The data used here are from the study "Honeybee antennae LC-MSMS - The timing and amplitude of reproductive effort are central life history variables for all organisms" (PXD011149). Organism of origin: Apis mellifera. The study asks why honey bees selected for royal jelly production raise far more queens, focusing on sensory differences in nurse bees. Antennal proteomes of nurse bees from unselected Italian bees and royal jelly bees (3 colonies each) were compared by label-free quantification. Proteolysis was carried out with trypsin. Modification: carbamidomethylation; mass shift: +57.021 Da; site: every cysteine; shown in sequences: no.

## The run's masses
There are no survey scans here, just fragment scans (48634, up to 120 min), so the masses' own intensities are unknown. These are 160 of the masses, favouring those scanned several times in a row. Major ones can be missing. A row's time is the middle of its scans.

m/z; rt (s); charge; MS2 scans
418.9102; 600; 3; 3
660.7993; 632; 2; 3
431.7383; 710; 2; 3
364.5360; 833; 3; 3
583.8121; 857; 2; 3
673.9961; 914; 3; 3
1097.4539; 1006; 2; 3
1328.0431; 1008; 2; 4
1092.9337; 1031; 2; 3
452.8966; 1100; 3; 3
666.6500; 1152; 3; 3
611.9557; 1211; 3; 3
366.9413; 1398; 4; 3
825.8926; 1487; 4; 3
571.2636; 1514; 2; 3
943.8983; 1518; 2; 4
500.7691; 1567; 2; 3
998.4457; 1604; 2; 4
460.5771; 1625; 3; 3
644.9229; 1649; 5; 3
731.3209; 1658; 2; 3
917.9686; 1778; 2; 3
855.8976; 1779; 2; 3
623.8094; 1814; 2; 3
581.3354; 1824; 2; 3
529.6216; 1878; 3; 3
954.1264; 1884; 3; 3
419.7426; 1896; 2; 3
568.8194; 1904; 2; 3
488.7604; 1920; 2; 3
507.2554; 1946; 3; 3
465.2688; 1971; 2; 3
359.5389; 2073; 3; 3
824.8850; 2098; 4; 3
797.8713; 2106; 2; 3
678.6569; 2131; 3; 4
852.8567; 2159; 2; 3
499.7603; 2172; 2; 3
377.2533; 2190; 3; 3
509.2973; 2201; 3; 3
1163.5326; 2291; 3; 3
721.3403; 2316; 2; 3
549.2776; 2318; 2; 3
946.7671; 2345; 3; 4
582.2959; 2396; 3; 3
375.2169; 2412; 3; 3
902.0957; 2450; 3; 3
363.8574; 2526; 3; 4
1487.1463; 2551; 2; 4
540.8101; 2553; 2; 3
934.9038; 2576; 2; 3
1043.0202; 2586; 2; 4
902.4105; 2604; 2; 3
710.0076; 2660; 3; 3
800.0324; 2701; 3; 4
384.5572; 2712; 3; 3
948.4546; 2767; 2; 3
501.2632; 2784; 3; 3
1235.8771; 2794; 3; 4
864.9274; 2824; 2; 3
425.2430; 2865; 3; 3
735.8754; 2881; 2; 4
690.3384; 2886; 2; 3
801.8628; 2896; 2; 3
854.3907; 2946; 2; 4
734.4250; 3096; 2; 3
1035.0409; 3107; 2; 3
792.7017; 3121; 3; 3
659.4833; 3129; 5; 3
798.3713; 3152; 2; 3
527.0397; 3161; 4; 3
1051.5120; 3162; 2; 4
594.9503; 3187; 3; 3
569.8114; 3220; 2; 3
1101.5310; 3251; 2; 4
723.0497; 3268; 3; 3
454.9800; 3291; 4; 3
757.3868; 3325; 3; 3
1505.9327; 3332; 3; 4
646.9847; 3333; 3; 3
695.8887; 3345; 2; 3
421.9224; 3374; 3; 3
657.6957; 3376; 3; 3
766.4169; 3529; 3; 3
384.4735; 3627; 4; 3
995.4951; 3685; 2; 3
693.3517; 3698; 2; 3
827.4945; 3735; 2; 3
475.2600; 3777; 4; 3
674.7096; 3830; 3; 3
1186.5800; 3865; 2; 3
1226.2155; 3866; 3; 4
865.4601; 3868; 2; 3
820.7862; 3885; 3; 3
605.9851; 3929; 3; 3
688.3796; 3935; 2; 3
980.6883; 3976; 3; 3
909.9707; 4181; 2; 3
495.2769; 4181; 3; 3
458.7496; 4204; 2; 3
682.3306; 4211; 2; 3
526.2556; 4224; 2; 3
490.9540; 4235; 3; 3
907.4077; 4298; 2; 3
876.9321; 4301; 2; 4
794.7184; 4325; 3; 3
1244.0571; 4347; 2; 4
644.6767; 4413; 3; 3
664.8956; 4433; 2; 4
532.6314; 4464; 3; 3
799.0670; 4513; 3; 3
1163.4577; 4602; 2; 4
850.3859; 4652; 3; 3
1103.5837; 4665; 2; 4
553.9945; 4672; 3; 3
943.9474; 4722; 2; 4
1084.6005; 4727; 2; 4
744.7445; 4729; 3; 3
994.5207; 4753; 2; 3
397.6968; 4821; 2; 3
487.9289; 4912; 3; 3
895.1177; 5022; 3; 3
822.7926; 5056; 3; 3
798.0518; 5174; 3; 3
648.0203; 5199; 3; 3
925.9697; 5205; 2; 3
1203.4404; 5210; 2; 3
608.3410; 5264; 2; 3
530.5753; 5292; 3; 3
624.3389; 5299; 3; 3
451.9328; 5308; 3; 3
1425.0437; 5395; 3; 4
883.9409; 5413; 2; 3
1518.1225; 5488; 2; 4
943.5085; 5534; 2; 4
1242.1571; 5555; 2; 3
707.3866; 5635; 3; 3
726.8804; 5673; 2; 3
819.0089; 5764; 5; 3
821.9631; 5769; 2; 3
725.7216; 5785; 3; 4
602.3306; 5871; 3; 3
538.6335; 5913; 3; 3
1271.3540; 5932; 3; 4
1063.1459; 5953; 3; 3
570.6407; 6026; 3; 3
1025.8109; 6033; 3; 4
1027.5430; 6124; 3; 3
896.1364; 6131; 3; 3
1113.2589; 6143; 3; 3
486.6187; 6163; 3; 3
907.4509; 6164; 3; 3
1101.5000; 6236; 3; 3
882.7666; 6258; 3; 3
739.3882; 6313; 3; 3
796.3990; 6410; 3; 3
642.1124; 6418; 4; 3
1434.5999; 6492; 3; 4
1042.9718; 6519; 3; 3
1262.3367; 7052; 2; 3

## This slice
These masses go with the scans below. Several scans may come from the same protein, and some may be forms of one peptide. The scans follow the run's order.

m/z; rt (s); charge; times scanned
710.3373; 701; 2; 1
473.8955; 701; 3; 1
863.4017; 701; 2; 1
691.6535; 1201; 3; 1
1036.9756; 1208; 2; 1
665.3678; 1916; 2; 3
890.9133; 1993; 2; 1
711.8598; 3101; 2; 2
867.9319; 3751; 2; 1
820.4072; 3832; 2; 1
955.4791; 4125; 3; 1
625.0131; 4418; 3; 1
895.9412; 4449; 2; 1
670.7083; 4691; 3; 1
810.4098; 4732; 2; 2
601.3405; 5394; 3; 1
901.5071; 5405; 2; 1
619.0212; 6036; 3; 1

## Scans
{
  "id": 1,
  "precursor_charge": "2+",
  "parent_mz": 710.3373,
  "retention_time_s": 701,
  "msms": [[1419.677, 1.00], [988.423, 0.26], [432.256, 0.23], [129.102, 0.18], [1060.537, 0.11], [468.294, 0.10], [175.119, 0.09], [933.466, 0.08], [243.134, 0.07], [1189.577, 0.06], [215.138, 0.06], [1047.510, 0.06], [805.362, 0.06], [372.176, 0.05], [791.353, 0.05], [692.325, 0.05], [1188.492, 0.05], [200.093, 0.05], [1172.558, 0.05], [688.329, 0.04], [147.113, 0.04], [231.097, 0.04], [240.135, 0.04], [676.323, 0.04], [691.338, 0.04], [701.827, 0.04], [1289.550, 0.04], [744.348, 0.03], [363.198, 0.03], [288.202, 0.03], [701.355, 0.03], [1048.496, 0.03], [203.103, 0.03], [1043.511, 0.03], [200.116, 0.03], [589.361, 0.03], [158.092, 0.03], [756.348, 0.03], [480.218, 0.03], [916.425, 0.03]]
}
What each peak is:
- 175.12: y1
- 432.26: y4
- 676.32: y6
- 791.35: y7
- 1060.54: y9
- 1189.58: y10
- 231.10: b2
- 744.35: b6
- 988.42: b8
- 158.09: y1-NH3
- 1043.51: y9-NH3
- 1172.56: y10-NH3
- 203.10: a2
- 701.83: parent-NH3 2+
- 1419.68: parent
- 372.18: int EEL
Peptide: TEELRDEDVGTR
Estimated probability: 99%

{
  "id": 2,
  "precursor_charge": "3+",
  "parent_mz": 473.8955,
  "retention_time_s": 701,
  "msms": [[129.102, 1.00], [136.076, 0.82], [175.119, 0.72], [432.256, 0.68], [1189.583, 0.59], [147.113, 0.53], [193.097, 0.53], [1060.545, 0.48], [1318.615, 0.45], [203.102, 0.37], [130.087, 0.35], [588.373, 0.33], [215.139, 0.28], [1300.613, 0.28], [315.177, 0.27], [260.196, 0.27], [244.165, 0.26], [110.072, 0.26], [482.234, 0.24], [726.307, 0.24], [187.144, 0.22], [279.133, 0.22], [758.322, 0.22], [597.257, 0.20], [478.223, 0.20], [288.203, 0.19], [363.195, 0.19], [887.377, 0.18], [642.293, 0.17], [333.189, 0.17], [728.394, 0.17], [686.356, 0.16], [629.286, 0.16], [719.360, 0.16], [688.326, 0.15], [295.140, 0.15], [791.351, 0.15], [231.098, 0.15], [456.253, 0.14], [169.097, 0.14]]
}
The same neutral mass as scan 1, at another charge and at about the same time. The peaks in common include scan 1's b2, y1, y4, y7, y9 and y10.
What each peak is:
- 175.12: y1
- 333.19: y3
- 432.26: y4
- 791.35: y7
- 1060.55: y9
- 1189.58: y10
- 1318.62: y11
- 231.10: b2
- 315.18: y3-H2O
- 1300.61: y11-H2O
- 203.10: a2
Peptide: TEELRDEDVGTR
Estimated probability: 99%

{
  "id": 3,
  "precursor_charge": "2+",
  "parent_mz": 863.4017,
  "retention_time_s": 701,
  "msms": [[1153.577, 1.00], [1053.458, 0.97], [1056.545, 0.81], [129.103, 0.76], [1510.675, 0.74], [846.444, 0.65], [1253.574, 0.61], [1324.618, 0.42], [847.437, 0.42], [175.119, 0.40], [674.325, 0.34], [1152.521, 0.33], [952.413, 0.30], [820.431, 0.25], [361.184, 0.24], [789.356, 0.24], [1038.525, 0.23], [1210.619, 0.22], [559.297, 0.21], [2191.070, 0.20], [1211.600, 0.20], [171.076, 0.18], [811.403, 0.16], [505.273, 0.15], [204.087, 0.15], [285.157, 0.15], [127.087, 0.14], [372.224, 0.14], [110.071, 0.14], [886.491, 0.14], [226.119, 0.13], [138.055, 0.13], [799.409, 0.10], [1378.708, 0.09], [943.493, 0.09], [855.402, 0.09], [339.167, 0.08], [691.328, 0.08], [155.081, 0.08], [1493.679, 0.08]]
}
What each peak is:
- 175.12: y1
- 559.30: y5
- 674.33: y6
- 789.36: y7
- 952.41: y8
- 1053.46: y9
- 1152.52: y10
- 1253.57: y11
- 1324.62: y12
- 1510.68: y14
Peptide: SKGEATVTYDDQNAAR
Estimated probability: 90%

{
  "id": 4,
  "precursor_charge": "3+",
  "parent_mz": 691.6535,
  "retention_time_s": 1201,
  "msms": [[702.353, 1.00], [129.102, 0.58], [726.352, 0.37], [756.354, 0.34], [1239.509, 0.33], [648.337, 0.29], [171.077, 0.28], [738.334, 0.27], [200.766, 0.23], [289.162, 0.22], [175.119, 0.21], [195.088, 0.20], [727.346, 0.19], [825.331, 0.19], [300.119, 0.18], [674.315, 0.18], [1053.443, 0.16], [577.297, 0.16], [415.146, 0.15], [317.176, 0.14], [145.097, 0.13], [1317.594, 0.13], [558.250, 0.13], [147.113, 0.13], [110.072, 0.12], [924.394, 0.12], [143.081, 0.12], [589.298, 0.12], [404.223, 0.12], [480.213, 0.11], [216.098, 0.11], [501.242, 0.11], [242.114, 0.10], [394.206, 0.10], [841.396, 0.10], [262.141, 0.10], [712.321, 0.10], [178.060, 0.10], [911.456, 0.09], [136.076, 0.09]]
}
What each peak is:
- 262.14: y2
- 480.21: y4
- 825.33: y7
- 924.39: y8
- 1317.59: y12
- 558.25: b5
- 756.35: b7
- 738.33: b7-H2O
Peptide: KADNEPTPPAQVSEESMKD
Estimated probability: 90%

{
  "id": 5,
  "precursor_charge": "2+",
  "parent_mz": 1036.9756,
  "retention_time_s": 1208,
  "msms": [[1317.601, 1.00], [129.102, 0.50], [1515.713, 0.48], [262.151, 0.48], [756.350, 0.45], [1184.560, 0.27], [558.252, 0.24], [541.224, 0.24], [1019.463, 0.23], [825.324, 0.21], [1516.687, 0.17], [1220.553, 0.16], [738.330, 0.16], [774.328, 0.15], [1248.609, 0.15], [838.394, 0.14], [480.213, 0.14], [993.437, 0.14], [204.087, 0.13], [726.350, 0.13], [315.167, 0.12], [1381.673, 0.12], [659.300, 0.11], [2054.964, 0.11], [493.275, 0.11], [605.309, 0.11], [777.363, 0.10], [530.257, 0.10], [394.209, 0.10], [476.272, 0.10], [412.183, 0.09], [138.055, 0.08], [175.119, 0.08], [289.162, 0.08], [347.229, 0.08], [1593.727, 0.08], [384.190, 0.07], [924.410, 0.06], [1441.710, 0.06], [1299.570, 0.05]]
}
Same neutral mass as scan 4, at another charge and at about the same time. Shared peaks include scan 4's b5, b7, y4, y7, y8 and y12.
What each peak is:
- 480.21: y4
- 825.32: y7
- 924.41: y8
- 1220.55: y11
- 1317.60: y12
- 659.30: y12 2+
- 1515.71: y14
- 315.17: b3
- 558.25: b5
- 756.35: b7
- 1248.61: b12
- 1593.73: b15
- 1299.57: y12-H2O
- 412.18: b4-NH3
- 541.22: b5-NH3
- 738.33: b7-H2O
- 530.26: a5
- 394.21: int PPAQ
- 493.28: int PPAQV
Peptide: KADNEPTPPAQVSEESMKD
Estimated probability: 90%

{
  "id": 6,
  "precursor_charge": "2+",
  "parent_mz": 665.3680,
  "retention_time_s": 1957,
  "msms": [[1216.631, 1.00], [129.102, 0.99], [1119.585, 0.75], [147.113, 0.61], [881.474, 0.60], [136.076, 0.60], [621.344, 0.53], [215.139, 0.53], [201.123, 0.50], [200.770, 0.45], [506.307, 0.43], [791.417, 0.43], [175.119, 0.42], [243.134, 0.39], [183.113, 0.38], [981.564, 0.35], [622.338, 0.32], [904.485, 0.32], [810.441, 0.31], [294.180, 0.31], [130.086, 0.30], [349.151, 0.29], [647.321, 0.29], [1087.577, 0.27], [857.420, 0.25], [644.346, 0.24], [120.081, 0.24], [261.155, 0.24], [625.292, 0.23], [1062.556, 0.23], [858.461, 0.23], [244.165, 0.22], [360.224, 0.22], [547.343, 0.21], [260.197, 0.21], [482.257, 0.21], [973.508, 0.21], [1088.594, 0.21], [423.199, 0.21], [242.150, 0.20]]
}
What each peak is:
- 147.11: y1
- 260.20: y2
- 547.34: y5
- 791.42: y7
- 904.49: y8
- 1062.56: y10
- 1119.59: y11
- 1216.63: y12
- 129.10: y1-H2O
- 130.09: y1-NH3
Peptide: IPGGTIEDSTVLK
Estimated probability: 99%

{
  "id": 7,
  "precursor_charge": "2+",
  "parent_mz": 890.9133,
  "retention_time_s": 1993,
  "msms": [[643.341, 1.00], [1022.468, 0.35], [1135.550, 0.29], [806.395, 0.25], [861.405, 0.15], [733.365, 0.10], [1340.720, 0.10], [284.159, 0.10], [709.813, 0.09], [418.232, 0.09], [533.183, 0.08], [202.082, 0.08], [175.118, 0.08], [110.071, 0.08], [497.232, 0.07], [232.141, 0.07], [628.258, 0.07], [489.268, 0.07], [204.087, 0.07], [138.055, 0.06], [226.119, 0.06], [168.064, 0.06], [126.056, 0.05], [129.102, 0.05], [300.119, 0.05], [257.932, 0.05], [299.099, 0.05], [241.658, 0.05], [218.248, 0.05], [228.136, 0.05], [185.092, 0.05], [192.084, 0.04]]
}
What each peak is:
- 418.23: y4
- 489.27: y5
- 643.34: y7
- 806.40: y8
- 1022.47: y10
- 1135.55: y11
- 202.08: b2
- 533.18: b5
- 129.10: y1-H2O
- 299.10: b3-H2O
- 628.26: b6-H2O
- 226.12: int PGA
- 497.23: int PGAAAE
Peptide: NSDSEIISEYPGAAAEK
Estimated probability: 99%

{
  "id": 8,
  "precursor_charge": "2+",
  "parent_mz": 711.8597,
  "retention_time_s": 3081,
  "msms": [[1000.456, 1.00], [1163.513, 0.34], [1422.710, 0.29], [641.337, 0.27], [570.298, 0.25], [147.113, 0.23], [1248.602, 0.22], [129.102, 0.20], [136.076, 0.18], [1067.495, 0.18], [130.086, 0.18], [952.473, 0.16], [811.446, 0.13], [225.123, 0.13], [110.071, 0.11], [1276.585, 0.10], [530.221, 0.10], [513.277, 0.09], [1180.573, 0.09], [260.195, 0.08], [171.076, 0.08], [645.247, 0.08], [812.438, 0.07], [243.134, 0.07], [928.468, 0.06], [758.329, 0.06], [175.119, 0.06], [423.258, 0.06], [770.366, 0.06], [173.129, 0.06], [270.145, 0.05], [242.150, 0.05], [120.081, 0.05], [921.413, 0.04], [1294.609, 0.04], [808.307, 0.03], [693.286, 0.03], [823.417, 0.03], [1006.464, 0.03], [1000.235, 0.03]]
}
What each peak is:
- 147.11: y1
- 260.20: y2
- 423.26: y3
- 823.42: y6
- 952.47: y7
- 1067.50: y8
- 1180.57: y9
- 243.13: b2
- 1000.46: b8
- 1163.51: b9
- 1276.59: b10
- 129.10: y1-H2O
- 130.09: y1-NH3
- 225.12: b2-H2O
- 1248.60: a10
- 1422.71: parent
- 530.22: int DERE
- 136.08: Imm-Y
Peptide: (ac)-SILDEREDYLK
Estimated probability: 99%

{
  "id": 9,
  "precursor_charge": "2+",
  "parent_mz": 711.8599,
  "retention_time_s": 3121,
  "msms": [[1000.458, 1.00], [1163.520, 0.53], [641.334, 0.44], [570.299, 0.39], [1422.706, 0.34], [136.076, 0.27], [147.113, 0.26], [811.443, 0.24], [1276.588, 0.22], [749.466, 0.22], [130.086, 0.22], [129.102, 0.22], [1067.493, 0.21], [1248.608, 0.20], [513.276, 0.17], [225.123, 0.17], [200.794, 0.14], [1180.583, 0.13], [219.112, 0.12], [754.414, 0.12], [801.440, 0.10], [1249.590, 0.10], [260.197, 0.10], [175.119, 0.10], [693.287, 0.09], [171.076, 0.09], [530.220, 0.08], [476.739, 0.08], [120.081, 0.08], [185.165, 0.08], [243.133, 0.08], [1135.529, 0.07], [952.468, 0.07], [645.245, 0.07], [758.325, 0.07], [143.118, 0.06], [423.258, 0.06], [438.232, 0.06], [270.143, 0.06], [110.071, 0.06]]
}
The same precursor as scan 8. Recurring here: that scan's b9, b10, y1, y2, y3, y7, y8 and y9.
What each peak is:
- 147.11: y1
- 260.20: y2
- 423.26: y3
- 952.47: y7
- 476.74: y7 2+
- 1067.49: y8
- 1180.58: y9
- 243.13: b2
- 1000.46: b8
- 1163.52: b9
- 1276.59: b10
- 129.10: y1-H2O
- 130.09: y1-NH3
- 225.12: b2-H2O
- 1135.53: a9
- 1248.61: a10
- 1422.71: parent
- 530.22: int DERE
- 136.08: Imm-Y
Peptide: (ac)-SILDEREDYLK
Estimated probability: 99%

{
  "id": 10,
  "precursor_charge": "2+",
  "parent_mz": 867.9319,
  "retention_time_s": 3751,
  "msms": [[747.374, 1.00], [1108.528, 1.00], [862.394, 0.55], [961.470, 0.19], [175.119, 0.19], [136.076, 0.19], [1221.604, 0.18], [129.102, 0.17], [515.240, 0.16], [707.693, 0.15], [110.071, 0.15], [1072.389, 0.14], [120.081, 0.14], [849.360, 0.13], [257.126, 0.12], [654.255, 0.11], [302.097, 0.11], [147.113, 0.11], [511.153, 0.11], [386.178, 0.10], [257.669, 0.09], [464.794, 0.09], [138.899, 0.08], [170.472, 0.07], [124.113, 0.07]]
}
What each peak is:
- 175.12: y1
- 747.37: y8
- 862.39: y9
- 961.47: y10
- 1108.53: y11
- 1221.60: y12
- 386.18: b3
- 120.08: Imm-F
Peptide: AWQQIFVDGSGSNLGR
Estimated probability: 90%

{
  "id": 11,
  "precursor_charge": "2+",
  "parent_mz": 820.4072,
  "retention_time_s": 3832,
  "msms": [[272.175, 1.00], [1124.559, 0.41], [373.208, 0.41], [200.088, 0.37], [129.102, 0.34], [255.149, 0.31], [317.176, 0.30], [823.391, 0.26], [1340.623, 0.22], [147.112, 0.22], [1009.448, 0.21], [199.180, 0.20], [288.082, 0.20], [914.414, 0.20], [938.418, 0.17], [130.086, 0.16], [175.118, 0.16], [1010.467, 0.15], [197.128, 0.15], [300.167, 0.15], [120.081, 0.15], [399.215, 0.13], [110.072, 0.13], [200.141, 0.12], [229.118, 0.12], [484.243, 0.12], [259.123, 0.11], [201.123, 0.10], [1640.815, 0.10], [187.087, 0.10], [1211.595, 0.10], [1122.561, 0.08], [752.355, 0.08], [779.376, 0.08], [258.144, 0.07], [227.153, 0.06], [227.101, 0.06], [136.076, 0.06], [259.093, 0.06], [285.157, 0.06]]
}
What each peak is:
- 147.11: y1
- 373.21: y3
- 914.41: y7
- 1124.56: y9
- 1211.60: y10
- 1340.62: y11
- 300.17: b2
- 129.10: y1-H2O
- 130.09: y1-NH3
- 258.14: y2-H2O
- 484.24: y4-NH3
- 1010.47: y8-NH3
- 272.18: a2
- 201.12: int LS
- 227.10: int PE
- 752.36: int PLSYYQ
- 136.08: Imm-Y
Peptide: WIESPLSYYQPEK
Estimated probability: 99%

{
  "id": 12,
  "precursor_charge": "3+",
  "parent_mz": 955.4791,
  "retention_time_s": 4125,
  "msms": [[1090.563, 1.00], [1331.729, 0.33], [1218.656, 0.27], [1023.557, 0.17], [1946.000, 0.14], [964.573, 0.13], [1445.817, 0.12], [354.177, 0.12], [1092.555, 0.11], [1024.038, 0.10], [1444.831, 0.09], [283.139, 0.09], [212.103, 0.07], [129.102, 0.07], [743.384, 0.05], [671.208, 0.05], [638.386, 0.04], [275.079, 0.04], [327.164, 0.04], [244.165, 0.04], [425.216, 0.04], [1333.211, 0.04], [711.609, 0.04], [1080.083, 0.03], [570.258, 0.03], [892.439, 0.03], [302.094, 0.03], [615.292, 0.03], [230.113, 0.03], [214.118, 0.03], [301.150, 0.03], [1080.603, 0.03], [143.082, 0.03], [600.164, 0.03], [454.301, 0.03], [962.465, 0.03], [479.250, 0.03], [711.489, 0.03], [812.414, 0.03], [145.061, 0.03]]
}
What each peak is:
- 1090.56: y9
- 1218.66: y10
- 1331.73: y11
- 1444.83: y12
- 1946.00: y17
- 145.06: b2
- 212.10: int TQ-H2O
- 214.12: int VGG
- 230.11: int TQ
- 275.08: int CN
- 327.16: int PTQ
- 454.30: int NLLL
Peptide: SGECNSAIVGGCNLLLKPTQSLQFNR with an M+1 precursor
Estimated probability: 50%
Runners-up: SGECNSAIVGGCN(deam)LLLKPTQSLQFNR 10%; anything else 40%

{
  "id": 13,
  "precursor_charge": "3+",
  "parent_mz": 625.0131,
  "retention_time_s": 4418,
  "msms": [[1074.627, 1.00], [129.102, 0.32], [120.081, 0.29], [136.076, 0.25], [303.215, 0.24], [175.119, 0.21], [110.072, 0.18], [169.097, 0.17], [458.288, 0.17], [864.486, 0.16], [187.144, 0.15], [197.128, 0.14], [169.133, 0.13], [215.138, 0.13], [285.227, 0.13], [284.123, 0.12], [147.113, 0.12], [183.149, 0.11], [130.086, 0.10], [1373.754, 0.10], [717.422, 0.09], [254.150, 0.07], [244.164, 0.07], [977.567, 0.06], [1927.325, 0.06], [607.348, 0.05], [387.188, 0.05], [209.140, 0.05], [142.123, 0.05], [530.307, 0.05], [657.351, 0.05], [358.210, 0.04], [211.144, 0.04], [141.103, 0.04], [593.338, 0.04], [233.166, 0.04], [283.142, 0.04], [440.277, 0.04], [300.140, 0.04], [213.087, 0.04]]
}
What each peak is:
- 175.12: y1
- 303.22: y2
- 717.42: y6
- 864.49: y7
- 977.57: y8
- 1074.63: y9
- 1373.75: y12
- 215.14: b2
- 197.13: b2-H2O
- 254.15: b3-H2O
- 187.14: a2
- 244.16: a3
- 141.10: int PA-CO
- 169.10: int PA
- 183.15: int PL-CO
- 211.14: int PL
- 213.09: int DP
- 284.12: int DPA
- 358.21: int PLF
- 387.19: int TGLD
- 120.08: Imm-F
Peptide: ITGLDPAMPLFVTVDKR
Estimated probability: 99%

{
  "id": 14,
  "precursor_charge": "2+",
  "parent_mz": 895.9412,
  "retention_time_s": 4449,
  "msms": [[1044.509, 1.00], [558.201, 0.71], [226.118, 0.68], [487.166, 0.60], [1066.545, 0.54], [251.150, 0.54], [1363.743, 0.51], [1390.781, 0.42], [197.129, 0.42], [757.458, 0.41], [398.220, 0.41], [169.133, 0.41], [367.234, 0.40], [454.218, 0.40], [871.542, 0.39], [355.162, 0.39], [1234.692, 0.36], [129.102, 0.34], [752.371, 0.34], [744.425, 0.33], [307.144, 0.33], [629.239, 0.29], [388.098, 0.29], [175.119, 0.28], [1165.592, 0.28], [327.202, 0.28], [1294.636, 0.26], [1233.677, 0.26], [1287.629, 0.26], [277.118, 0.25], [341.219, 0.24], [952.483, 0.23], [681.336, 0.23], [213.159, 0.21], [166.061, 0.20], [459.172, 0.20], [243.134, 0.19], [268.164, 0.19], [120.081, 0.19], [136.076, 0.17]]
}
What each peak is:
- 307.14: y2
- 454.22: y3
- 681.34: y5
- 752.37: y6
- 952.48: y8
- 1066.55: y9
- 1165.59: y10
- 1294.64: y11
- 129.10: a2
- 355.16: int PQE
- 120.08: Imm-F
Peptide: VGDPQEVNSIANLFCK
Estimated probability: 99%

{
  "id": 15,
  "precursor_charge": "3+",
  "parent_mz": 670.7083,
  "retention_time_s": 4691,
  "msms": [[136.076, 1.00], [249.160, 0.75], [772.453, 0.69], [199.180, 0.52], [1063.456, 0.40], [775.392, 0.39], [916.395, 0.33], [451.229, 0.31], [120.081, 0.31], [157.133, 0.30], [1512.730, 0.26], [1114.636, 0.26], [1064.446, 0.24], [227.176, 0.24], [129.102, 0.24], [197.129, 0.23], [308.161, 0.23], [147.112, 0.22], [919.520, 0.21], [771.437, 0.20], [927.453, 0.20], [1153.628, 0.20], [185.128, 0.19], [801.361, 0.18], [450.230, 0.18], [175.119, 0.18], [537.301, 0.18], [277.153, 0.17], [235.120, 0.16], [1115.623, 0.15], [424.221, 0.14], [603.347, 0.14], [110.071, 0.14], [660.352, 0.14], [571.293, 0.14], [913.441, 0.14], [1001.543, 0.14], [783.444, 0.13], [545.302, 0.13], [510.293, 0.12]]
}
What each peak is:
- 147.11: y1
- 772.45: y7
- 919.52: y8
- 1153.63: y10
- 227.18: b2
- 129.10: y1-H2O
- 199.18: a2
- 110.07: Imm-H
- 120.08: Imm-F
- 136.08: Imm-Y
Peptide: LLPQLYEPHFPLNITSK
Estimated probability: 90%

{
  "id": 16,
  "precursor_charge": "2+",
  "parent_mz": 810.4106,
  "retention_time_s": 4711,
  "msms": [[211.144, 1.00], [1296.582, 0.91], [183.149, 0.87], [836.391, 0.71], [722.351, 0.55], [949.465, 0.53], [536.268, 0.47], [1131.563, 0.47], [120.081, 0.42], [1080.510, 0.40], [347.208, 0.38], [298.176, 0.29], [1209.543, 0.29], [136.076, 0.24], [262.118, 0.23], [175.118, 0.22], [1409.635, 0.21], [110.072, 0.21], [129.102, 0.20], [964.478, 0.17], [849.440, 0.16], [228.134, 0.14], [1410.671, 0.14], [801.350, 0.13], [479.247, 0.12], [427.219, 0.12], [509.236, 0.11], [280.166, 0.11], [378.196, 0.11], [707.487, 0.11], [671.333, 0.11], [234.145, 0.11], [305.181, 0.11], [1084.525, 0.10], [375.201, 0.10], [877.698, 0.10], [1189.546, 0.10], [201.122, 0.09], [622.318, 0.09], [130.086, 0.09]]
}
What each peak is:
- 234.15: y2
- 378.20: y4
- 479.25: y5
- 536.27: y6
- 722.35: y7
- 836.39: y8
- 949.47: y9
- 1080.51: y10
- 1209.54: y11
- 1296.58: y12
- 211.14: b2
- 671.33: b6
- 129.10: y1-H2O
- 130.09: y1-NH3
- 183.15: a2
- 201.12: int LS
- 228.13: int LN
- 280.17: int PLS-H2O
- 298.18: int PLS
- 427.22: int PLSE
Peptide: LPLSEMLNWGTGSSK
Estimated probability: 99%

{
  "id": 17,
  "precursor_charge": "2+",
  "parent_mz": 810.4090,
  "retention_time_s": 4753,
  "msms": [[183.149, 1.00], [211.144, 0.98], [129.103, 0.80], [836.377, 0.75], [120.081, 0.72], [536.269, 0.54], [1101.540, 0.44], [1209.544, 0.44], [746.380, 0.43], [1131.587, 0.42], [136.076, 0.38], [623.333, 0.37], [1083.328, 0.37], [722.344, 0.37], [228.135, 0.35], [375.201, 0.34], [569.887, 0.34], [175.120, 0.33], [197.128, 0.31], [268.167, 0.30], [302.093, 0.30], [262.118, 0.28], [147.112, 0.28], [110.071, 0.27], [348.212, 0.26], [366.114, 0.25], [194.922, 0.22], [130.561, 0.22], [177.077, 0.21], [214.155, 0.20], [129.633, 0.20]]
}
The same precursor as scan 16. Recurring here: that scan's b2, y6, y7, y8 and y11.
What each peak is:
- 147.11: y1
- 536.27: y6
- 722.34: y7
- 836.38: y8
- 1209.54: y11
- 211.14: b2
- 129.10: y1-H2O
- 183.15: a2
Peptide: LPLSEMLNWGTGSSK
Estimated probability: 90%

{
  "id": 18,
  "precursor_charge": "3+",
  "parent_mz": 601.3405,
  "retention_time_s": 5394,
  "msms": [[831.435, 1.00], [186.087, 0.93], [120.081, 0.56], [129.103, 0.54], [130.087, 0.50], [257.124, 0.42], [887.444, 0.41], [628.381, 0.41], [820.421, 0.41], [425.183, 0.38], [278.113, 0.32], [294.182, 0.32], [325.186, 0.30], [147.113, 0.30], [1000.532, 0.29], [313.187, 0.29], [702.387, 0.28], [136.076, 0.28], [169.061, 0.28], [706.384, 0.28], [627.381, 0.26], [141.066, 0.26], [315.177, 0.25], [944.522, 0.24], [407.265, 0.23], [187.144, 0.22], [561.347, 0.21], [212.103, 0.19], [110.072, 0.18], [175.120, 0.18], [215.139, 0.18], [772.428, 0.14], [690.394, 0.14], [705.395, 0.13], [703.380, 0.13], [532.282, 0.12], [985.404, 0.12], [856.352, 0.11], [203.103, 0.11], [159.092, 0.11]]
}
What each peak is:
- 147.11: y1
- 561.35: y5
- 705.40: y7
- 820.42: y8
- 129.10: y1-H2O
- 130.09: y1-NH3
- 120.08: Imm-F
Peptide: AGNTVVLTLLDGSPAFVK
Estimated probability: 55%
Runners-up: anything else 45%
Probably mixed in: ANALYNFIFK, 2+, precursor 600.83. Ions: b2 186.09, b3 257.12, y2 294.18, y3 407.27, y6 831.44, y7 944.52

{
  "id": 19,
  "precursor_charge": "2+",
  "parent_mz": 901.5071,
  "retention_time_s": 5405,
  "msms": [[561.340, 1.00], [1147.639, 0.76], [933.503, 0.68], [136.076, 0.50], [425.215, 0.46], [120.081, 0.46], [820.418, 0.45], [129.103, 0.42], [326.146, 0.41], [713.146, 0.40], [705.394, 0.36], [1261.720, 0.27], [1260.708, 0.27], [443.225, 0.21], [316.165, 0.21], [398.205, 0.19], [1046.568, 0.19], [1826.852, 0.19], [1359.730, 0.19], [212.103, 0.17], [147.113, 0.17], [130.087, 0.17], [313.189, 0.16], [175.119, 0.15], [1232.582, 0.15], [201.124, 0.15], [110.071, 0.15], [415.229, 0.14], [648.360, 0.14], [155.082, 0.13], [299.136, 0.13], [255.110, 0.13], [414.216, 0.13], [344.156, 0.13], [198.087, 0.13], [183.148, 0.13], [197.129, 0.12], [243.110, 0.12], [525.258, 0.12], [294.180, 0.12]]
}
What each peak is:
- 147.11: y1
- 561.34: y5
- 705.39: y7
- 820.42: y8
- 933.50: y9
- 1147.64: y11
- 1260.71: y12
- 243.11: b3
- 344.16: b4
- 443.23: b5
- 129.10: y1-H2O
- 130.09: y1-NH3
- 326.15: b4-H2O
- 425.22: b5-H2O
- 415.23: a5
- 201.12: int TV
- 316.17: int PAF
- 120.08: Imm-F
- 1261.72: y12 13C
Peptide: AGNTVVLTLLDGSPAFVK
Estimated probability: 99%

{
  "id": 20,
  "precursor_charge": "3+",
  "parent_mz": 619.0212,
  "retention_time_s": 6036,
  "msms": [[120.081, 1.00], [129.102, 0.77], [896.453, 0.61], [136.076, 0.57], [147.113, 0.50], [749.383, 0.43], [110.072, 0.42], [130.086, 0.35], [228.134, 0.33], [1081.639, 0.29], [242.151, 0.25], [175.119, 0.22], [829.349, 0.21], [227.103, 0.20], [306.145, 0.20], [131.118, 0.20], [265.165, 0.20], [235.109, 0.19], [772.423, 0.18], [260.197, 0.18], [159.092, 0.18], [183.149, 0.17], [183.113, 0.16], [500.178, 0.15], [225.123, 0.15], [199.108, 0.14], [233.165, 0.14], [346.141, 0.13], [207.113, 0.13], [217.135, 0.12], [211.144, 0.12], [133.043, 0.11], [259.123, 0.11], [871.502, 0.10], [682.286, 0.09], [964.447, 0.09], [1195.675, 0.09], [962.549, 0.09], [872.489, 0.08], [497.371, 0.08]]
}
What each peak is:
- 147.11: y1
- 260.20: y2
- 871.50: y7
- 1081.64: y9
- 1195.68: y10
- 242.15: b2
- 129.10: y1-H2O
- 130.09: y1-NH3
- 225.12: b2-NH3
- 183.15: int PI-CO
- 207.11: int YA-CO
- 211.14: int PI
- 228.13: int IN
- 235.11: int YA
- 306.15: int YAA
- 110.07: Imm-H
- 120.08: Imm-F
- 136.08: Imm-Y
Peptide: LQYAAINPIVHLDFIK
Estimated probability: 90%

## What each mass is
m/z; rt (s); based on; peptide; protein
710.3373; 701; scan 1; TEELRDEDVGTR; T-complex protein 1 subunit gamma (A0A7M7R5A6)
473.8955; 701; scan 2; TEELRDEDVGTR; T-complex protein 1 subunit gamma (A0A7M7R5A6)
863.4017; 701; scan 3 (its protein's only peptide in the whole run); SKGEATVTYDDQNAAR; RNA-binding protein cabeza isoform X1 (A0A7M7LNX2) (rests on one peptide)
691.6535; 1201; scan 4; KADNEPTPPAQVSEESMKD; T-complex protein 1 subunit gamma (A0A7M7R5A6)
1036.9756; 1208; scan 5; KADNEPTPPAQVSEESMKD; T-complex protein 1 subunit gamma (A0A7M7R5A6)
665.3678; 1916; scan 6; IPGGTIEDSTVLK; T-complex protein 1 subunit gamma (A0A7M7R5A6)
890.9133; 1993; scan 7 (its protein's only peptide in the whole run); NSDSEIISEYPGAAAEK; Uncharacterized protein LOC551494 isoform X1 (A0A7M7MW95) (rests on one peptide)
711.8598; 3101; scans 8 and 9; (ac)-SILDEREDYLK; Uncharacterized protein LOC724680 isoform X1 (A0A7M7MWM5)
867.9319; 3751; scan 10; AWQQIFVDGSGSNLGR; phospholipase A1 (A0A7M7IKA4)
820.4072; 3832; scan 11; WIESPLSYYQPEK; Fatty acid synthase (A0A7M7H069)
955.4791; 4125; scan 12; SGECNSAIVGGCNLLLKPTQSLQFNR with an M+1 precursor (uncertain); Fatty acid synthase (A0A7M7H069), if the peptide is right
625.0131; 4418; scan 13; ITGLDPAMPLFVTVDKR; phospholipase A1 (A0A7M7IKA4)
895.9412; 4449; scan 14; VGDPQEVNSIANLFCK; Fatty acid synthase (A0A7M7H069)
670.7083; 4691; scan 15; LLPQLYEPHFPLNITSK; RNA (guanine-9-)-methyltransferase domain-containing protein 1 (A0A7M7GUJ3)
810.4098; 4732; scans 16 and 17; LPLSEMLNWGTGSSK; RNA (guanine-9-)-methyltransferase domain-containing protein 1 (A0A7M7GUJ3)
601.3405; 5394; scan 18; AGNTVVLTLLDGSPAFVK (uncertain); Fatty acid synthase (A0A7M7H069), if the peptide is right
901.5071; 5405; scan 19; AGNTVVLTLLDGSPAFVK; Fatty acid synthase (A0A7M7H069)
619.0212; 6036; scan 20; LQYAAINPIVHLDFIK; Fatty acid synthase (A0A7M7H069)

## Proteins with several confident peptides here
- Scans 1, 2, 4, 5 and 6: 3 peptides of T-complex protein 1 subunit gamma (409296, A0A7M7R5A6). These scans cover residues 207-219, 338-349 and 532-550 of its 550 residues.
- Scans 10 and 13: 2 peptides of phospholipase A1 (LOC102655243, A0A7M7IKA4). These scans cover residues 418-433 and 543-559 of its 692 residues.
- Scans 11, 14, 19 and 20: 4 peptides of Fatty acid synthase (412815, A0A7M7H069). These scans cover residues 327-342, 1074-1089, 1450-1462 and 2222-2239 of its 2388 residues. Scans 12 and 18 may belong here too.
- Scans 15, 16 and 17: 2 peptides of RNA (guanine-9-)-methyltransferase domain-containing protein 1 (LOC100577673, A0A7M7GUJ3). These scans cover residues 244-260 and 320-334 of its 387 residues.